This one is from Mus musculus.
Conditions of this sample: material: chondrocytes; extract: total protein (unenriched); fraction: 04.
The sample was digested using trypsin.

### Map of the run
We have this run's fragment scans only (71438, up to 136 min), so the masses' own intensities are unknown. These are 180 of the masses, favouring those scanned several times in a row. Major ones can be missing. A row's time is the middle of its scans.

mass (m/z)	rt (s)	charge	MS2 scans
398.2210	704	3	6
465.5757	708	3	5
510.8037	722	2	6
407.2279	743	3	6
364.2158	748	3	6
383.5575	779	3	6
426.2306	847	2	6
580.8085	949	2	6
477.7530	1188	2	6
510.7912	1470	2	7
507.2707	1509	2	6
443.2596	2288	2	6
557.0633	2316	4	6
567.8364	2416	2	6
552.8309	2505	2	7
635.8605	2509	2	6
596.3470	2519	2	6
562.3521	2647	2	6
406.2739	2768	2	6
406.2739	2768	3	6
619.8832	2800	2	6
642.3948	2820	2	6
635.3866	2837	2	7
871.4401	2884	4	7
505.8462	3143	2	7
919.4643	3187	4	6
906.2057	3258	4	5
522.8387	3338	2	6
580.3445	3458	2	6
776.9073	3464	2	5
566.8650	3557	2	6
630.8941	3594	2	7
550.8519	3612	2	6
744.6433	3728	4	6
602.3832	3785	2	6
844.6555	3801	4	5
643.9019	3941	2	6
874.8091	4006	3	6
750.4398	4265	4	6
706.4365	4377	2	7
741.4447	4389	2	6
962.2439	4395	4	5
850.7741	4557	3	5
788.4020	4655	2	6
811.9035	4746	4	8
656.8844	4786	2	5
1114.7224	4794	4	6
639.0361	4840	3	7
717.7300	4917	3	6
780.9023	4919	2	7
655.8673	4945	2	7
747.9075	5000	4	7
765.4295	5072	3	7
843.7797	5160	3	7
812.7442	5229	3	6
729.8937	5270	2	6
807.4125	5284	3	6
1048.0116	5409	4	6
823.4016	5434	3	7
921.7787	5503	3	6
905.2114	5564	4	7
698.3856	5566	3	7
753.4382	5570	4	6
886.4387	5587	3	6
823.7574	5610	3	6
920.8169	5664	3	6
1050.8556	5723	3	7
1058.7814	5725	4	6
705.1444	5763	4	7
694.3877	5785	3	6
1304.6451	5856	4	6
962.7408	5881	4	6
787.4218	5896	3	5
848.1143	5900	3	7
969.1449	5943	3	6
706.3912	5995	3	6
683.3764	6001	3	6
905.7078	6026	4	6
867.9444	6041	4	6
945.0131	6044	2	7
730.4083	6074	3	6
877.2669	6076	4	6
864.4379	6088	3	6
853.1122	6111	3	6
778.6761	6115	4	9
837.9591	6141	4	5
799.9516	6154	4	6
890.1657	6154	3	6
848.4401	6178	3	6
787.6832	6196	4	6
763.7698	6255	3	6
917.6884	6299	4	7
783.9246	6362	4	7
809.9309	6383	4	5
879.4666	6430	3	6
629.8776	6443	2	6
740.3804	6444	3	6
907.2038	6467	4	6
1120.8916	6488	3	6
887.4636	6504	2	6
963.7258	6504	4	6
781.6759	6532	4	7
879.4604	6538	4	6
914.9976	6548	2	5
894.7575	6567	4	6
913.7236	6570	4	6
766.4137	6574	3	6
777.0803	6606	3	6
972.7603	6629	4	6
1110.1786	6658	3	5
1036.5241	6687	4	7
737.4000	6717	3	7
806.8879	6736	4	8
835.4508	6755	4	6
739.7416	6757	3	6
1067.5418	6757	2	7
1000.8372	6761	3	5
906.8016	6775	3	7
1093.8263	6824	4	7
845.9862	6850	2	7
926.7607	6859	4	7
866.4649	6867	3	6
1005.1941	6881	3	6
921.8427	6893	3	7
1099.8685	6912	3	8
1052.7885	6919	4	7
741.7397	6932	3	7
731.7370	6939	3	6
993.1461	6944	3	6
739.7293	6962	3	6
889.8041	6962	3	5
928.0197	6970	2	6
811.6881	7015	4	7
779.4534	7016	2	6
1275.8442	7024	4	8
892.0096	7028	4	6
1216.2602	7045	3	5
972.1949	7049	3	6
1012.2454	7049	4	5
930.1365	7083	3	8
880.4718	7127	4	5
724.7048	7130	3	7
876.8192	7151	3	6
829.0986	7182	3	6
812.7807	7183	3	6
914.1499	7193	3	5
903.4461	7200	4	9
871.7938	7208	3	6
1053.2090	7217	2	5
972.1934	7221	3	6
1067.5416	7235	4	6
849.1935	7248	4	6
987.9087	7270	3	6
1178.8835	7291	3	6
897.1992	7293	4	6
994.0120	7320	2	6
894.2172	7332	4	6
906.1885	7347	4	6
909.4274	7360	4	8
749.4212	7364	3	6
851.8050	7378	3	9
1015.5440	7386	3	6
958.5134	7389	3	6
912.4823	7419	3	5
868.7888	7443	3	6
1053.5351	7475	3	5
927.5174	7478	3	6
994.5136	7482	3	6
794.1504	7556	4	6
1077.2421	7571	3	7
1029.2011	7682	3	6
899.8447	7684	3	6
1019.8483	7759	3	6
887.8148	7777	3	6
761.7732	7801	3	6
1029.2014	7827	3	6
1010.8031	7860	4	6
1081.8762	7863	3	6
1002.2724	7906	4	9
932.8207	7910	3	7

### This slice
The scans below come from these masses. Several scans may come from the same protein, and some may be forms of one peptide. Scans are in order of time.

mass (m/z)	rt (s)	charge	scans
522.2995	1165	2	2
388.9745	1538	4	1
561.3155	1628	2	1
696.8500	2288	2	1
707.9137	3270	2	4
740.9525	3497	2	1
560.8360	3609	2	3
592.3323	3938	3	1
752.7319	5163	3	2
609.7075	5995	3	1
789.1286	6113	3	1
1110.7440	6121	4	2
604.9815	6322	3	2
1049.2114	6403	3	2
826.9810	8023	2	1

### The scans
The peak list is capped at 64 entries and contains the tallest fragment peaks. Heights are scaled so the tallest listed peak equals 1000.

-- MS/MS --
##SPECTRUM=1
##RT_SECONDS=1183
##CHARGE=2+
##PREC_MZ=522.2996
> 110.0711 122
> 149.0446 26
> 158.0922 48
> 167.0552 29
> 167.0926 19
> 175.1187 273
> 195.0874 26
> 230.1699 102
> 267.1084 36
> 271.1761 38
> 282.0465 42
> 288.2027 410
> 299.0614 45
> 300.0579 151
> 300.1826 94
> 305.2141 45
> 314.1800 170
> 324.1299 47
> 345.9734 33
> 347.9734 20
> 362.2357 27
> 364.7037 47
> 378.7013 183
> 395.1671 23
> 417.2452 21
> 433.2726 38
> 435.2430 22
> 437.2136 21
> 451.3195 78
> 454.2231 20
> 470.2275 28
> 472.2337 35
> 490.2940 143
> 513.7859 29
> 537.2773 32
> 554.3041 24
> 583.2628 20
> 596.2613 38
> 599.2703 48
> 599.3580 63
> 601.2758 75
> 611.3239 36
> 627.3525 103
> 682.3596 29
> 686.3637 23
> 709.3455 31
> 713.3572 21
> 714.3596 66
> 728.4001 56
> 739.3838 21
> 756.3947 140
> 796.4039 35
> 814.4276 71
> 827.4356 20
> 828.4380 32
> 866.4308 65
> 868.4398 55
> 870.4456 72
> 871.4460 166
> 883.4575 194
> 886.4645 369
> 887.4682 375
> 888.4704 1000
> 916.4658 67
Potential peptides:
* (+304.21)-GAGHEIR | 99%
Marked peaks: [(110.0711, "immonium H"), (158.0922, "y1-NH3"), (175.1187, "y1"), (271.1761, "y2-NH3"), (288.2027, "y2"), (305.2141, "whole tag"), (314.1800, "b4++"), (324.1299, "int(GHE)"), (362.2357, "b1"), (378.7013, "b5++"), (395.1671, "int(AGHE)"), (417.2452, "y3"), (433.2726, "b2"), (435.2430, "b6++"), (437.2136, "int(GHEI)"), (490.2940, "b3"), (513.7859, "precursor-NH3++"), (537.2773, "y4-NH3"), (554.3041, "y4"), (599.3580, "a4"), (611.3239, "y5"), (627.3525, "b4"), (682.3596, "y6"), (728.4001, "a5"), (756.3947, "b5")]

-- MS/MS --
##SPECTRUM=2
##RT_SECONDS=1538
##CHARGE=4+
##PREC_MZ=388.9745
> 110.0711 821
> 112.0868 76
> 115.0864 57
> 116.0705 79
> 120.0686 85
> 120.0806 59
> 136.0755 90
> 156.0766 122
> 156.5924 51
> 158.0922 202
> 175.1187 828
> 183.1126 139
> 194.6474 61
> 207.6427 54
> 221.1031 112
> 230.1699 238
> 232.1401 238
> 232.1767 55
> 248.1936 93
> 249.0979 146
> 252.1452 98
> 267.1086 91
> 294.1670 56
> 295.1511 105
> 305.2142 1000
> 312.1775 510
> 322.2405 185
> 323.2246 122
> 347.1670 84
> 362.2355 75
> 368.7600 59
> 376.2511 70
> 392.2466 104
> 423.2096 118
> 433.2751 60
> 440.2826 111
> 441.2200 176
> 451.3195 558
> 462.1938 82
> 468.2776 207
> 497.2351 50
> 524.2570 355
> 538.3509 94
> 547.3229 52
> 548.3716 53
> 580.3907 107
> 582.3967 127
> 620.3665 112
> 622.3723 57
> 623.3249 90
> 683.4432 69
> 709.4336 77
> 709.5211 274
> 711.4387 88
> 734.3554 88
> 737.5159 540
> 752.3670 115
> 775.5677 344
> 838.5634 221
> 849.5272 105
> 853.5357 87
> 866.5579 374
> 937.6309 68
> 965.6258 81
Potential peptides:
* (+304.21)-K(+304.21)EVM(+15.99)EHR | 99%
Marked peaks: [(110.0711, "immonium H"), (112.0868, "immonium R-NH3"), (156.5924, "y2++"), (158.0922, "y1-NH3"), (175.1187, "y1"), (249.0979, "int(EH-H2O)"), (267.1086, "int(EH)"), (294.1670, "y2-H2O"), (295.1511, "y2-NH3"), (305.2142, "whole tag"), (312.1775, "y2"), (423.2096, "y3-H2O"), (441.2200, "y3"), (524.2570, "y4-CH4SO"), (623.3249, "y5-CH4SO"), (709.5211, "a1"), (737.5159, "b1"), (752.3670, "y6-CH4SO"), (838.5634, "a2"), (849.5272, "b2-NH3"), (866.5579, "b2"), (937.6309, "a3"), (965.6258, "b3")]

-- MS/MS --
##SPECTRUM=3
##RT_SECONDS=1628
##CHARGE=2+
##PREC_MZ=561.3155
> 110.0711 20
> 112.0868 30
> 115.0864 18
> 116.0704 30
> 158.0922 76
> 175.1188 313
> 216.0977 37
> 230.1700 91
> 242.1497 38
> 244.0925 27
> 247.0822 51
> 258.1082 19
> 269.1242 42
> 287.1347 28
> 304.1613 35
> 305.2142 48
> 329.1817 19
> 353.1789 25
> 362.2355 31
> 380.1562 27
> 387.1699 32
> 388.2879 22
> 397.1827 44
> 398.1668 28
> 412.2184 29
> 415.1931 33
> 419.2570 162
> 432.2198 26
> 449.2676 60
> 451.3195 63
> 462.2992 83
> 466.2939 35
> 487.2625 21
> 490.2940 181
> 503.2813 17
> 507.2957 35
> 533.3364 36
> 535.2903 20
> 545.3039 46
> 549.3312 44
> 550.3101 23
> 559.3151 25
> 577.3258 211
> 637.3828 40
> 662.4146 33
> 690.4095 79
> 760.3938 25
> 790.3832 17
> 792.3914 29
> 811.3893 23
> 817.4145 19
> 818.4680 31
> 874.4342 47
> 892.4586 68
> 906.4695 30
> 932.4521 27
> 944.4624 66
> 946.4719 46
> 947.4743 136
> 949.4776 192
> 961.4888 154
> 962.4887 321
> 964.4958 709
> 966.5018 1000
Potential peptides:
* (+304.21)-GSQLQER | 99%
Marked peaks: [(112.0868, "immonium R-NH3"), (158.0922, "y1-NH3"), (175.1188, "y1"), (287.1347, "y2-NH3"), (304.1613, "y2"), (305.2142, "whole tag"), (362.2355, "b1"), (415.1931, "y3-NH3"), (432.2198, "y3"), (449.2676, "b2"), (545.3039, "y4"), (549.3312, "a3"), (559.3151, "b3-H2O"), (577.3258, "b3"), (662.4146, "a4"), (690.4095, "b4"), (760.3938, "y6"), (818.4680, "b5")]

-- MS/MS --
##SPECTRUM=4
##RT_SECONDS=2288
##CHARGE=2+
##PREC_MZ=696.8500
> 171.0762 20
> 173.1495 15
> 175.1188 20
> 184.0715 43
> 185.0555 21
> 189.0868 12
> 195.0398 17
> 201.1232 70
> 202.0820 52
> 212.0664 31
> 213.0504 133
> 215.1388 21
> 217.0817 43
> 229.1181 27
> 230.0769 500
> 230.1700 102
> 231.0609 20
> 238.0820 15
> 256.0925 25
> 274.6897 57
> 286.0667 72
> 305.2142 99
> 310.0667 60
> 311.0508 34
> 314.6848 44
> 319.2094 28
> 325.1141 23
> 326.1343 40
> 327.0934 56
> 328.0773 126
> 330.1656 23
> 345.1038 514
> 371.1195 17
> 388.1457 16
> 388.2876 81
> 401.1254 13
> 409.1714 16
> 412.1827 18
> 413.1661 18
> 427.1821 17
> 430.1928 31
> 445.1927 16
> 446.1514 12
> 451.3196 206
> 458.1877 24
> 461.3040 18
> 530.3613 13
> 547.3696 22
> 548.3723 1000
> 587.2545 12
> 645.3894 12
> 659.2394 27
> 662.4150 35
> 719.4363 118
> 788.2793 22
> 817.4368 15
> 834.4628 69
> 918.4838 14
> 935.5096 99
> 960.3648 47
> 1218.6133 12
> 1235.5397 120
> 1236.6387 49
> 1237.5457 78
Potential peptides:
* NDDITDGNPK(+304.21) | 99%
Marked peaks: [(189.0868, "int(TD-CO)"), (201.1232, "int(DI-CO)"), (202.0820, "a2"), (212.0664, "b2-H2O"), (213.0504, "b2-NH3"), (215.1388, "int(IT)"), (217.0817, "int(TD)"), (229.1181, "int(DI)"), (230.0769, "b2"), (231.0609, "int(DD)"), (305.2142, "whole tag"), (327.0934, "b3-H2O"), (328.0773, "b3-NH3"), (330.1656, "int(DIT)"), (345.1038, "b3"), (388.1457, "int(TDGN)"), (430.1928, "a4"), (445.1927, "int(DDIT)"), (451.3196, "y1"), (458.1877, "b4"), (530.3613, "y2-H2O"), (548.3723, "y2"), (645.3894, "y3-NH3"), (662.4150, "y3"), (719.4363, "y4"), (817.4368, "y5-NH3"), (834.4628, "y5"), (918.4838, "y6-NH3"), (935.5096, "y6")]

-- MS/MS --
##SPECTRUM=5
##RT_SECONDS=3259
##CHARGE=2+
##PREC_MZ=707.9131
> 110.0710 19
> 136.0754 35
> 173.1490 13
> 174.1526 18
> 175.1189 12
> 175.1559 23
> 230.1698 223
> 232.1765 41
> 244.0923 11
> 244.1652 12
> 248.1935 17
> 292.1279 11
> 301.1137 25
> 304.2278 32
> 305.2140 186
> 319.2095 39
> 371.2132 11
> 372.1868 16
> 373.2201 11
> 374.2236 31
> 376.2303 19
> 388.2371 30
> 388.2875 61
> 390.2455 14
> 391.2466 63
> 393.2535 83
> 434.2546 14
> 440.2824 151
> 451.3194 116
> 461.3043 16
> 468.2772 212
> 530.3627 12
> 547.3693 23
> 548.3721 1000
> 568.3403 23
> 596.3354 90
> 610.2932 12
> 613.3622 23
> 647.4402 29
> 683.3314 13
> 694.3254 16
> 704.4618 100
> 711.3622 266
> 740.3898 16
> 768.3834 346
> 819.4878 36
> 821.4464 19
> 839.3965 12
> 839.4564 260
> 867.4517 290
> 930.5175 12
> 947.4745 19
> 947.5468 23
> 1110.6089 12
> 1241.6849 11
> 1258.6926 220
Potential peptides:
* (+304.21)-YQDGVPK(+304.21) | 99%
Marked peaks: [(136.0754, "immonium Y"), (244.0923, "int(QD)"), (301.1137, "int(QDG)"), (305.2140, "whole tag"), (440.2824, "a1"), (451.3194, "y1"), (468.2772, "b1"), (530.3627, "y2-H2O"), (548.3721, "y2"), (568.3403, "a2"), (596.3354, "b2"), (647.4402, "y3"), (704.4618, "y4"), (711.3622, "b3"), (740.3898, "a4"), (768.3834, "b4"), (819.4878, "y5"), (839.4564, "a5"), (867.4517, "b5"), (930.5175, "y6-NH3"), (947.4745, "b6-NH3"), (947.5468, "y6")]

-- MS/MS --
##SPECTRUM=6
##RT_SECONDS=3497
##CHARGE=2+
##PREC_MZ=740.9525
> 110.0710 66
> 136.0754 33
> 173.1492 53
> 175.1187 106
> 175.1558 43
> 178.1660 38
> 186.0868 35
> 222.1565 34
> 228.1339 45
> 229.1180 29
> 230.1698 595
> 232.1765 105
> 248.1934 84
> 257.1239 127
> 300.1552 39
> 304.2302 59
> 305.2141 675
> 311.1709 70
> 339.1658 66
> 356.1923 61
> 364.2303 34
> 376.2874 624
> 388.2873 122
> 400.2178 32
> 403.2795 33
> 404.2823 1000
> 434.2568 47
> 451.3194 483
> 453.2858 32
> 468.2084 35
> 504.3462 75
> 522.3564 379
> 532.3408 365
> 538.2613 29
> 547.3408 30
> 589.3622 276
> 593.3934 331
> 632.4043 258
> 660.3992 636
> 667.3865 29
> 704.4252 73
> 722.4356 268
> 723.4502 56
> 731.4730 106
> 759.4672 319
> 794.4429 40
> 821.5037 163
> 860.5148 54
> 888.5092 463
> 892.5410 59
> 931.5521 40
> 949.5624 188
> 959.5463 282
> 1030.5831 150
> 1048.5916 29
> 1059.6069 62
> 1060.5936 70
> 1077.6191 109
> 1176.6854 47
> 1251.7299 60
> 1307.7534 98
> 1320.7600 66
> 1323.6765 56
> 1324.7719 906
Potential peptides:
* (+304.21)-VQGAVEAAK(+304.21) | 99%
Marked peaks: [(186.0868, "int(QG)"), (228.1339, "int(GAV)"), (229.1180, "int(VE)"), (257.1239, "int(QGA)"), (300.1552, "int(AVE)"), (305.2141, "whole tag"), (356.1923, "int(QGAV)"), (376.2874, "a1"), (404.2823, "b1"), (451.3194, "y1"), (504.3462, "a2"), (522.3564, "y2"), (532.3408, "b2"), (589.3622, "b3"), (593.3934, "y3"), (632.4043, "a4"), (660.3992, "b4"), (704.4252, "y4-H2O"), (722.4356, "y4"), (731.4730, "a5"), (759.4672, "b5"), (821.5037, "y5"), (860.5148, "a6"), (888.5092, "b6"), (892.5410, "y6"), (931.5521, "y7-H2O"), (949.5624, "y7"), (959.5463, "b7"), (1030.5831, "b8"), (1059.6069, "y8-H2O"), (1060.5936, "y8-NH3"), (1077.6191, "y8")]

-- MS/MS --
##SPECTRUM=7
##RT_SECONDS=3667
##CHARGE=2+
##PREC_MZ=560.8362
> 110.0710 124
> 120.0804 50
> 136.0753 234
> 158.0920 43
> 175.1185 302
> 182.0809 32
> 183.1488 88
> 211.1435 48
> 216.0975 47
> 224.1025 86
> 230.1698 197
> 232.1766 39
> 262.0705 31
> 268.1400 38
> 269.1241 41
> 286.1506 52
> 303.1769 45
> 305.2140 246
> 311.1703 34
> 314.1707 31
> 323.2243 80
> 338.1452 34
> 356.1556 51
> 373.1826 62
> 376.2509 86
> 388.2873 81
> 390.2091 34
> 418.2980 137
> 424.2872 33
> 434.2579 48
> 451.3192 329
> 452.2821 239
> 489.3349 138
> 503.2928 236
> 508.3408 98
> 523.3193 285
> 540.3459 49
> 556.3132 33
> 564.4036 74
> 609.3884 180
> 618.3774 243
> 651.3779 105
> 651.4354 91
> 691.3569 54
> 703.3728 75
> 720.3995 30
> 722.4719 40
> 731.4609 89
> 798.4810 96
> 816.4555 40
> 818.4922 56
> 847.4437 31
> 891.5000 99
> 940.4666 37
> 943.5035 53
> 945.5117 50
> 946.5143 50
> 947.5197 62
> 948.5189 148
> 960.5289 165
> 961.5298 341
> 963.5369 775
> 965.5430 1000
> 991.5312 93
Potential peptides:
* (+304.21)-LAELSQR | 99%
Marked peaks: [(158.0920, "y1-NH3"), (175.1185, "y1"), (286.1506, "y2-NH3"), (303.1769, "y2"), (305.2140, "whole tag"), (373.1826, "y3-NH3"), (390.2091, "y3"), (418.2980, "b1"), (489.3349, "b2"), (503.2928, "y4"), (618.3774, "b3"), (703.3728, "y6"), (731.4609, "b4"), (818.4922, "b5")]

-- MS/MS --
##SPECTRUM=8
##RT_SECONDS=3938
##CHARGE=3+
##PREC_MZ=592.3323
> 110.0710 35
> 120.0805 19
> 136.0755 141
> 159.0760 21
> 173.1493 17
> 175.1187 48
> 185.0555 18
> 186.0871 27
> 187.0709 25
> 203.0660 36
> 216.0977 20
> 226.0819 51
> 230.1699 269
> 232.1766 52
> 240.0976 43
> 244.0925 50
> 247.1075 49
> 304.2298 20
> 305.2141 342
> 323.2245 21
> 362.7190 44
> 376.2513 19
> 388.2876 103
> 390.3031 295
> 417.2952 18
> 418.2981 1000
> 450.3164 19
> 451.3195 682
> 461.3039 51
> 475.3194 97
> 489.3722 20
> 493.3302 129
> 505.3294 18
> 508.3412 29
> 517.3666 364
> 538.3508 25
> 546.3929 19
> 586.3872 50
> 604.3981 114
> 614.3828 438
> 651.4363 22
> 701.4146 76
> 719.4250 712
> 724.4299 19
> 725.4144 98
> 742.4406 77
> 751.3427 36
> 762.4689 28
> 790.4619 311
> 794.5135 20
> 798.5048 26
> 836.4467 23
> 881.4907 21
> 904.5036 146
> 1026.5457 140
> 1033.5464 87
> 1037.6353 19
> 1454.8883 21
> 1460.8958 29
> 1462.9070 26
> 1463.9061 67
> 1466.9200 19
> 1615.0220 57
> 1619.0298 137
Potential peptides:
* (+304.21)-LVSDANEQYK(+304.21) | 99%
Marked peaks: [(136.0755, "immonium Y"), (159.0760, "int(DA-CO)"), (185.0555, "int(SD-H2O)"), (186.0871, "int(AN)"), (187.0709, "int(DA)"), (203.0660, "int(SD)"), (216.0977, "int(NE-CO)"), (226.0819, "int(NE-H2O)"), (244.0925, "int(NE)"), (305.2141, "whole tag"), (390.3031, "a1"), (418.2981, "b1"), (451.3195, "y1"), (489.3722, "a2"), (517.3666, "b2"), (586.3872, "b3-H2O"), (604.3981, "b3"), (614.3828, "y2"), (701.4146, "b4-H2O"), (719.4250, "b4"), (724.4299, "y3-H2O"), (725.4144, "y3-NH3"), (742.4406, "y3"), (762.4689, "a5"), (790.4619, "b5"), (904.5036, "b6"), (1033.5464, "b7")]

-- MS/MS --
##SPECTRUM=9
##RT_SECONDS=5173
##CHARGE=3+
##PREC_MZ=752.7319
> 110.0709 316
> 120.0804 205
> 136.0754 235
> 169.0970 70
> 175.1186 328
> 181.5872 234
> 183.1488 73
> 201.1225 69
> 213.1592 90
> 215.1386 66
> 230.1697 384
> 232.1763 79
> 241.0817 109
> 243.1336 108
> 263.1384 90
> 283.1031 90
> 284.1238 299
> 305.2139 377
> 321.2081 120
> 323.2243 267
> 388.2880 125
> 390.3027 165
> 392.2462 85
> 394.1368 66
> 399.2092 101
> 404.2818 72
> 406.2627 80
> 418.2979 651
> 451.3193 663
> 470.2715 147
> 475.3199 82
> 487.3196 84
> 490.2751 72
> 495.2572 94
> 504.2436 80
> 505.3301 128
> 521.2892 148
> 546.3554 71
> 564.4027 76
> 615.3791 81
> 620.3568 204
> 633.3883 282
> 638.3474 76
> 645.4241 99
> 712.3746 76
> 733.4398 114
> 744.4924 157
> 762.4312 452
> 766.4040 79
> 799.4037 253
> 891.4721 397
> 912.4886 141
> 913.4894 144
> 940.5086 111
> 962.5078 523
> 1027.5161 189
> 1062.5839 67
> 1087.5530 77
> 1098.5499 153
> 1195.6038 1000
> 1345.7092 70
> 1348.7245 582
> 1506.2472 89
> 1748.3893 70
Potential peptides:
* (+304.21)-LSQEEAVPADLSALESHR | 99%
Marked peaks: [(110.0709, "immonium H"), (169.0970, "int(PA)"), (175.1186, "y1"), (201.1225, "int(LS)"), (215.1386, "int(LE-CO)"), (243.1336, "int(LE)"), (284.1238, "int(PAD)"), (305.2139, "whole tag"), (390.3027, "a1"), (399.2092, "y3"), (418.2979, "b1"), (487.3196, "b2-H2O"), (505.3301, "b2"), (615.3791, "b3-H2O"), (633.3883, "b3"), (712.3746, "y6"), (762.4312, "b4"), (799.4037, "y7"), (891.4721, "b5"), (912.4886, "y8"), (913.4894, "y8 13C"), (962.5078, "b6"), (1027.5161, "y9"), (1098.5499, "y10"), (1195.6038, "y11")]

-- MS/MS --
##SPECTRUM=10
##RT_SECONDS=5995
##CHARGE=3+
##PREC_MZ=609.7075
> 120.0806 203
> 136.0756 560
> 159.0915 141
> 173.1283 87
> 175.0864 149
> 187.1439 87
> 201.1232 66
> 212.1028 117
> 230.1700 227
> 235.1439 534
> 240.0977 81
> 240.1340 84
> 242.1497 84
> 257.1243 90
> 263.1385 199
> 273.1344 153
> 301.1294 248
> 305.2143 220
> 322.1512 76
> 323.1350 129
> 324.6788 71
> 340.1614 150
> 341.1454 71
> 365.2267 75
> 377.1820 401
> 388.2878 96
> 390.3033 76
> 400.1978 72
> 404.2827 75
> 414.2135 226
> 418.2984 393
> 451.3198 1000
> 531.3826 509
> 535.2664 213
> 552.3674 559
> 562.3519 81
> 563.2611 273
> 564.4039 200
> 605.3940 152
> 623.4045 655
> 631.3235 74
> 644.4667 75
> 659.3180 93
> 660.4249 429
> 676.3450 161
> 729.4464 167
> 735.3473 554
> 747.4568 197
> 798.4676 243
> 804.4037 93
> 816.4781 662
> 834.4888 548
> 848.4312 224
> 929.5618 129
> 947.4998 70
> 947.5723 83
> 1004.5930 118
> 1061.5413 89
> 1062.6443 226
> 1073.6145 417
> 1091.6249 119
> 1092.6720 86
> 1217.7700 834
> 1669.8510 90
Potential peptides:
* (+304.21)-LIESSLGSIATK(+304.21) | 99%
Marked peaks: [(173.1283, "int(SL-CO)"), (201.1232, "int(SL)"), (305.2143, "whole tag"), (390.3033, "a1"), (418.2984, "b1"), (451.3198, "y1"), (531.3826, "b2"), (552.3674, "y2"), (605.3940, "y3-H2O"), (623.4045, "y3"), (660.4249, "b3"), (729.4464, "b4-H2O"), (747.4568, "b4"), (816.4781, "b5-H2O"), (834.4888, "b5"), (929.5618, "b6-H2O"), (947.5723, "b6"), (1004.5930, "b7"), (1062.6443, "y8-H2O"), (1073.6145, "b8-H2O"), (1091.6249, "b8")]

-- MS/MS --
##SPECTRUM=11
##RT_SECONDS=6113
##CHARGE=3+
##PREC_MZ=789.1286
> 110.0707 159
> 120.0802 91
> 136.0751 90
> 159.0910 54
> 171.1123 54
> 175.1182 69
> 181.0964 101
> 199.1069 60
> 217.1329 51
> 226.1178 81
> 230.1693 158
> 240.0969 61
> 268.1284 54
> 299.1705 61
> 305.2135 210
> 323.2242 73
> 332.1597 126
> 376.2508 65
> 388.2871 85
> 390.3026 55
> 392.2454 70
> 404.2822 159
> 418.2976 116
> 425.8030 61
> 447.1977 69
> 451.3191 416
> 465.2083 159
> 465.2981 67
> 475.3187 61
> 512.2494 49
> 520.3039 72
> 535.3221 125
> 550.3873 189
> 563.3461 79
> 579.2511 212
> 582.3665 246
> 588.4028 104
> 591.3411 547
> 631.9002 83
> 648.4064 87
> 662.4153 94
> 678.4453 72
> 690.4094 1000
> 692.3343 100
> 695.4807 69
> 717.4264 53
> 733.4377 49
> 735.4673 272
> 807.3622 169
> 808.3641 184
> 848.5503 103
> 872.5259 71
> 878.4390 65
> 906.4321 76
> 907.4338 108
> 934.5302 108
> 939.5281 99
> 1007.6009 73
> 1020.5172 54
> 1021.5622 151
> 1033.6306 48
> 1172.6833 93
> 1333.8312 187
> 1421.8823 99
Potential peptides:
* (+304.21)-SAGAVPFSPTLGQIGGAVK(+304.21) | 99%
Marked peaks: [(120.0802, "immonium F"), (299.1705, "int(LGQ)"), (305.2135, "whole tag"), (332.1597, "int(PFS)"), (392.2454, "b1"), (451.3191, "y1"), (520.3039, "b3"), (550.3873, "y2"), (563.3461, "a4"), (591.3411, "b4"), (662.4153, "a5"), (678.4453, "y4"), (690.4094, "b5"), (735.4673, "y5"), (848.5503, "y6"), (934.5302, "b7"), (1021.5622, "b8"), (1033.6306, "y8")]

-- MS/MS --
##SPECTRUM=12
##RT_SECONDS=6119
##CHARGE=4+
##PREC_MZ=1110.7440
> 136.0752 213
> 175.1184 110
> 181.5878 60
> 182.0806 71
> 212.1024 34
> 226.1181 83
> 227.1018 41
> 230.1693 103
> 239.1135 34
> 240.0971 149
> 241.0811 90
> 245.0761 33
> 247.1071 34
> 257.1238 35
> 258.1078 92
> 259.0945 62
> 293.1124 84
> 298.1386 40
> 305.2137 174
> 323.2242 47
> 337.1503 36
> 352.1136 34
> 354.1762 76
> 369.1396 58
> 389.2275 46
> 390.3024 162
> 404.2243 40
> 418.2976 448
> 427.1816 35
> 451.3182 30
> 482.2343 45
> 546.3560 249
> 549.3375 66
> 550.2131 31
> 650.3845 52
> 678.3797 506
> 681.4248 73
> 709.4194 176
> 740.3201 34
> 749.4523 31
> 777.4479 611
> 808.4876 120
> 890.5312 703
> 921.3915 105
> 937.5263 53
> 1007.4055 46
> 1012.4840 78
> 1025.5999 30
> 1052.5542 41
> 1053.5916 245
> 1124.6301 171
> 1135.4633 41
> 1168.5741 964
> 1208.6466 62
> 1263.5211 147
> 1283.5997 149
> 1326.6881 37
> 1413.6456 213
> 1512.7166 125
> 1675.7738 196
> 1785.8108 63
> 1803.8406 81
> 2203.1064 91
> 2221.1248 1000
Potential peptides:
* (+304.21)-LMEVLYASDEQEGQTEEPEAEEQAHDQQPQQQEEY | 90%
Marked peaks: [(136.0752, "immonium Y"), (182.0806, "y1"), (293.1124, "y2-H2O"), (298.1386, "int(PEA)"), (305.2137, "whole tag"), (354.1762, "int(QQP)"), (390.3024, "a1"), (418.2976, "b1"), (427.1816, "int(EPEA)"), (482.2343, "int(QQPQ)"), (549.3375, "b2"), (550.2131, "y4-H2O"), (650.3845, "a3"), (678.3797, "b3"), (740.3201, "int(PQQQEE)"), (749.4523, "a4"), (777.4479, "b4"), (890.5312, "b5"), (921.3915, "y7"), (1025.5999, "a6"), (1053.5916, "b6"), (1124.6301, "b7"), (1326.6881, "b9")]

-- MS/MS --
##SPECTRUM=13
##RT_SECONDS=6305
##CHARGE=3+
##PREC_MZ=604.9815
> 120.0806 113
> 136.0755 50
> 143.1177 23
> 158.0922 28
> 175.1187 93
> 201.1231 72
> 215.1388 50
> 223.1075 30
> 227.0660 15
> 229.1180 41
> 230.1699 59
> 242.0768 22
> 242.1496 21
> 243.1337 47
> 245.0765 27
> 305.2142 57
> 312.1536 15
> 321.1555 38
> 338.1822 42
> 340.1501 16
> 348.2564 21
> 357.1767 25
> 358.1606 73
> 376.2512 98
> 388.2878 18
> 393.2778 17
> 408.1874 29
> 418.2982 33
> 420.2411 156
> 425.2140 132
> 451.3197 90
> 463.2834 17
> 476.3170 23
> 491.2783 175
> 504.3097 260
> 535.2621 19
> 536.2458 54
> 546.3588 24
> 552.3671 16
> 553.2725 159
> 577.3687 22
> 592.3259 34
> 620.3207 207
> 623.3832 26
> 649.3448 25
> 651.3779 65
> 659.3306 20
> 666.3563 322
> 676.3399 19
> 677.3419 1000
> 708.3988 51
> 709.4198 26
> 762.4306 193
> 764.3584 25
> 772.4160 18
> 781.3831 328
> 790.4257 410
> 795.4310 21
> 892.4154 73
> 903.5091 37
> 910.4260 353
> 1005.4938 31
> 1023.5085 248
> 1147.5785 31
Potential peptides:
* (+304.21)-DAEGILEDLQSYR | 99%
Marked peaks: [(136.0755, "immonium Y"), (158.0922, "y1-NH3"), (175.1187, "y1"), (201.1231, "int(DL-CO)"), (215.1388, "int(LE-CO)"), (227.0660, "int(ED-H2O)"), (229.1180, "int(DL)"), (242.1496, "int(LQ)"), (243.1337, "int(LE)"), (245.0765, "int(ED)"), (305.2142, "whole tag"), (321.1555, "y2-NH3"), (338.1822, "y2"), (340.1501, "int(LED-H2O)"), (357.1767, "int(DLQ)"), (358.1606, "int(LED)"), (408.1874, "y3-NH3"), (420.2411, "b1"), (425.2140, "y3"), (463.2834, "a2"), (491.2783, "b2"), (535.2621, "y4-H2O"), (536.2458, "y4-NH3"), (553.2725, "y4"), (592.3259, "a3"), (620.3207, "b3"), (649.3448, "a4"), (659.3306, "b4-H2O"), (666.3563, "y5"), (677.3419, "b4"), (762.4306, "a5"), (764.3584, "y6-NH3"), (772.4160, "b5-H2O"), (781.3831, "y6"), (790.4257, "b5"), (892.4154, "y7-H2O"), (903.5091, "b6"), (910.4260, "y7"), (1005.4938, "y8-H2O"), (1023.5085, "y8"), (1147.5785, "b8")]

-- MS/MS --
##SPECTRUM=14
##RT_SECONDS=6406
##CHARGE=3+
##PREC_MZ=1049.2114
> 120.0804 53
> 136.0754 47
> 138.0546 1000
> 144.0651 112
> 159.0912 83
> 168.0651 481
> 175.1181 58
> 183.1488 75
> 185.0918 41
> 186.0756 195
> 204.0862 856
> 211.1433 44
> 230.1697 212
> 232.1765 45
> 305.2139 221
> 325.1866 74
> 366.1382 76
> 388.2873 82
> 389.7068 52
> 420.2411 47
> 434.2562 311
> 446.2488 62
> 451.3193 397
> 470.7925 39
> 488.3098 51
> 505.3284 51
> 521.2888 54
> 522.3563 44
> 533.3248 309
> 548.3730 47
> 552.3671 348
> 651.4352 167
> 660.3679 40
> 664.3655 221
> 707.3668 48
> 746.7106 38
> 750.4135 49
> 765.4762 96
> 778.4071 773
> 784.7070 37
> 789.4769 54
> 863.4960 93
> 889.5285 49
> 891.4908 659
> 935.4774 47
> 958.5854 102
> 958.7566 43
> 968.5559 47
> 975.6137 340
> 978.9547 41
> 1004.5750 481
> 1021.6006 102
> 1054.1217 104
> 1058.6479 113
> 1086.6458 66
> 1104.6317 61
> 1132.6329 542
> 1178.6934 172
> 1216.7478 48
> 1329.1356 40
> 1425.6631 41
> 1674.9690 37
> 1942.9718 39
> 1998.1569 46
Potential peptides: unidentified

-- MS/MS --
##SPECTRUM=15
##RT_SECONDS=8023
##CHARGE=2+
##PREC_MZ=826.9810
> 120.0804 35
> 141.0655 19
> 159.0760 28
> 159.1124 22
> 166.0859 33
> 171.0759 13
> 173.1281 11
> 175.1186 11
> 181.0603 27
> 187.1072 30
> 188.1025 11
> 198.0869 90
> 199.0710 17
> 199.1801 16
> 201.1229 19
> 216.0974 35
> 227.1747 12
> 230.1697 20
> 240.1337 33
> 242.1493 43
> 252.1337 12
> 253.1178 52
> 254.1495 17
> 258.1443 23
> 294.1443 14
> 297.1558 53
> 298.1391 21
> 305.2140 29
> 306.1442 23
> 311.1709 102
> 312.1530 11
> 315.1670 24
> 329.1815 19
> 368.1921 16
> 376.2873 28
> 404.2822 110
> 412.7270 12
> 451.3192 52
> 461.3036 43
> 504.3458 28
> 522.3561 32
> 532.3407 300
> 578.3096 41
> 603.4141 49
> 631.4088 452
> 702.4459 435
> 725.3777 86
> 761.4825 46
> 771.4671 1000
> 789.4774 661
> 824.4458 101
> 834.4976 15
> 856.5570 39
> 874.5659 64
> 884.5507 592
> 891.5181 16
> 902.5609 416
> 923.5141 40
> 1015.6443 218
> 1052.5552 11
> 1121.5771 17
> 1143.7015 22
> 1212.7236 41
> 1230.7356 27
Potential peptides:
* (+304.21)-VGAVASLIQSVASF | 99%
Marked peaks: [(120.0804, "immonium F"), (141.0655, "int(AS-H2O)"), (159.0760, "int(AS)"), (159.1124, "int(SV-CO)"), (166.0859, "y1"), (173.1281, "int(SL-CO)"), (187.1072, "int(SV)"), (188.1025, "int(QS-CO)"), (198.0869, "int(QS-H2O)"), (199.1801, "int(LI-CO)"), (201.1229, "int(SL)"), (216.0974, "int(QS)"), (227.1747, "int(LI)"), (240.1337, "int(VAS-H2O)"), (242.1493, "int(IQ)"), (253.1178, "y2"), (258.1443, "int(VAS)"), (297.1558, "int(QSV-H2O)"), (305.2140, "whole tag"), (306.1442, "y3-H2O"), (311.1709, "int(IQS-H2O)"), (315.1670, "int(QSV)"), (329.1815, "int(IQS)"), (376.2873, "a1"), (404.2822, "b1"), (461.3036, "b2"), (504.3458, "a3"), (532.3407, "b3"), (603.4141, "a4"), (631.4088, "b4"), (702.4459, "b5"), (761.4825, "a6"), (771.4671, "b6-H2O"), (789.4774, "b6"), (874.5659, "a7"), (884.5507, "b7-H2O"), (902.5609, "b7"), (1015.6443, "b8"), (1143.7015, "b9"), (1212.7236, "b10-H2O"), (1230.7356, "b10")]

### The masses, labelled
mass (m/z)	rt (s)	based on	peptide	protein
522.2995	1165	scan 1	(+304.21)-GAGHEIR	Cyrib
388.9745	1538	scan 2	(+304.21)-K(+304.21)EVM(+15.99)EHR	Macf1 (or a close relative)
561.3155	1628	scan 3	(+304.21)-GSQLQER	Macf1
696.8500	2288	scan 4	NDDITDGNPK(+304.21)	Macf1 (or a close relative)
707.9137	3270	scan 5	(+304.21)-YQDGVPK(+304.21)	Cpq
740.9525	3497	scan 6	(+304.21)-VQGAVEAAK(+304.21)	Cpq
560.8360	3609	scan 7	(+304.21)-LAELSQR	Macf1
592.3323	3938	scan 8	(+304.21)-LVSDANEQYK(+304.21)	Macf1
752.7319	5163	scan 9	(+304.21)-LSQEEAVPADLSALESHR	Macf1
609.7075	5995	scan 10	(+304.21)-LIESSLGSIATK(+304.21)	Pik3c2a
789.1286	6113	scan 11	(+304.21)-SAGAVPFSPTLGQIGGAVK(+304.21)	Pik3c2a
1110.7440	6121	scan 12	(+304.21)-LMEVLYASDEQEGQTEEPEAEEQAHDQQPQQQEEY	Mapre2
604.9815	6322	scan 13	(+304.21)-DAEGILEDLQSYR	Cyrib
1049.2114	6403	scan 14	unknown	-
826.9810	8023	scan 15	(+304.21)-VGAVASLIQSVASF	Cpq

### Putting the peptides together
- Scans 1 and 13: 2 peptides of CYFIP-related Rac1 interactor B (Cyrib, Q921M7). These scans cover residues 45-64 of its 324 residues.
- Scans 2, 3, 4, 7, 8 and 9: 6 peptides of Microtubule-actin cross-linking factor 1, isoforms 1/2/3/4 (Macf1, Q9QXZ0). These scans cover residues 158-167, 1180-1197, 1249-1255, 4157-4163, 5569-5575 and 5603-5612 of its 7354 residues. 2 of the peptides could also come from a close relative.
- Scans 5, 6 and 15: 3 peptides of Carboxypeptidase Q (Cpq, Q9WVJ3). These scans cover residues 186-208 and 220-226 of its 470 residues.
- Scans 10 and 11: 2 peptides of Phosphatidylinositol 4-phosphate 3-kinase C2 domain-containing subunit alpha (Pik3c2a, Q61194). These scans cover residues 1374-1385 and 1546-1564 of its 1686 residues.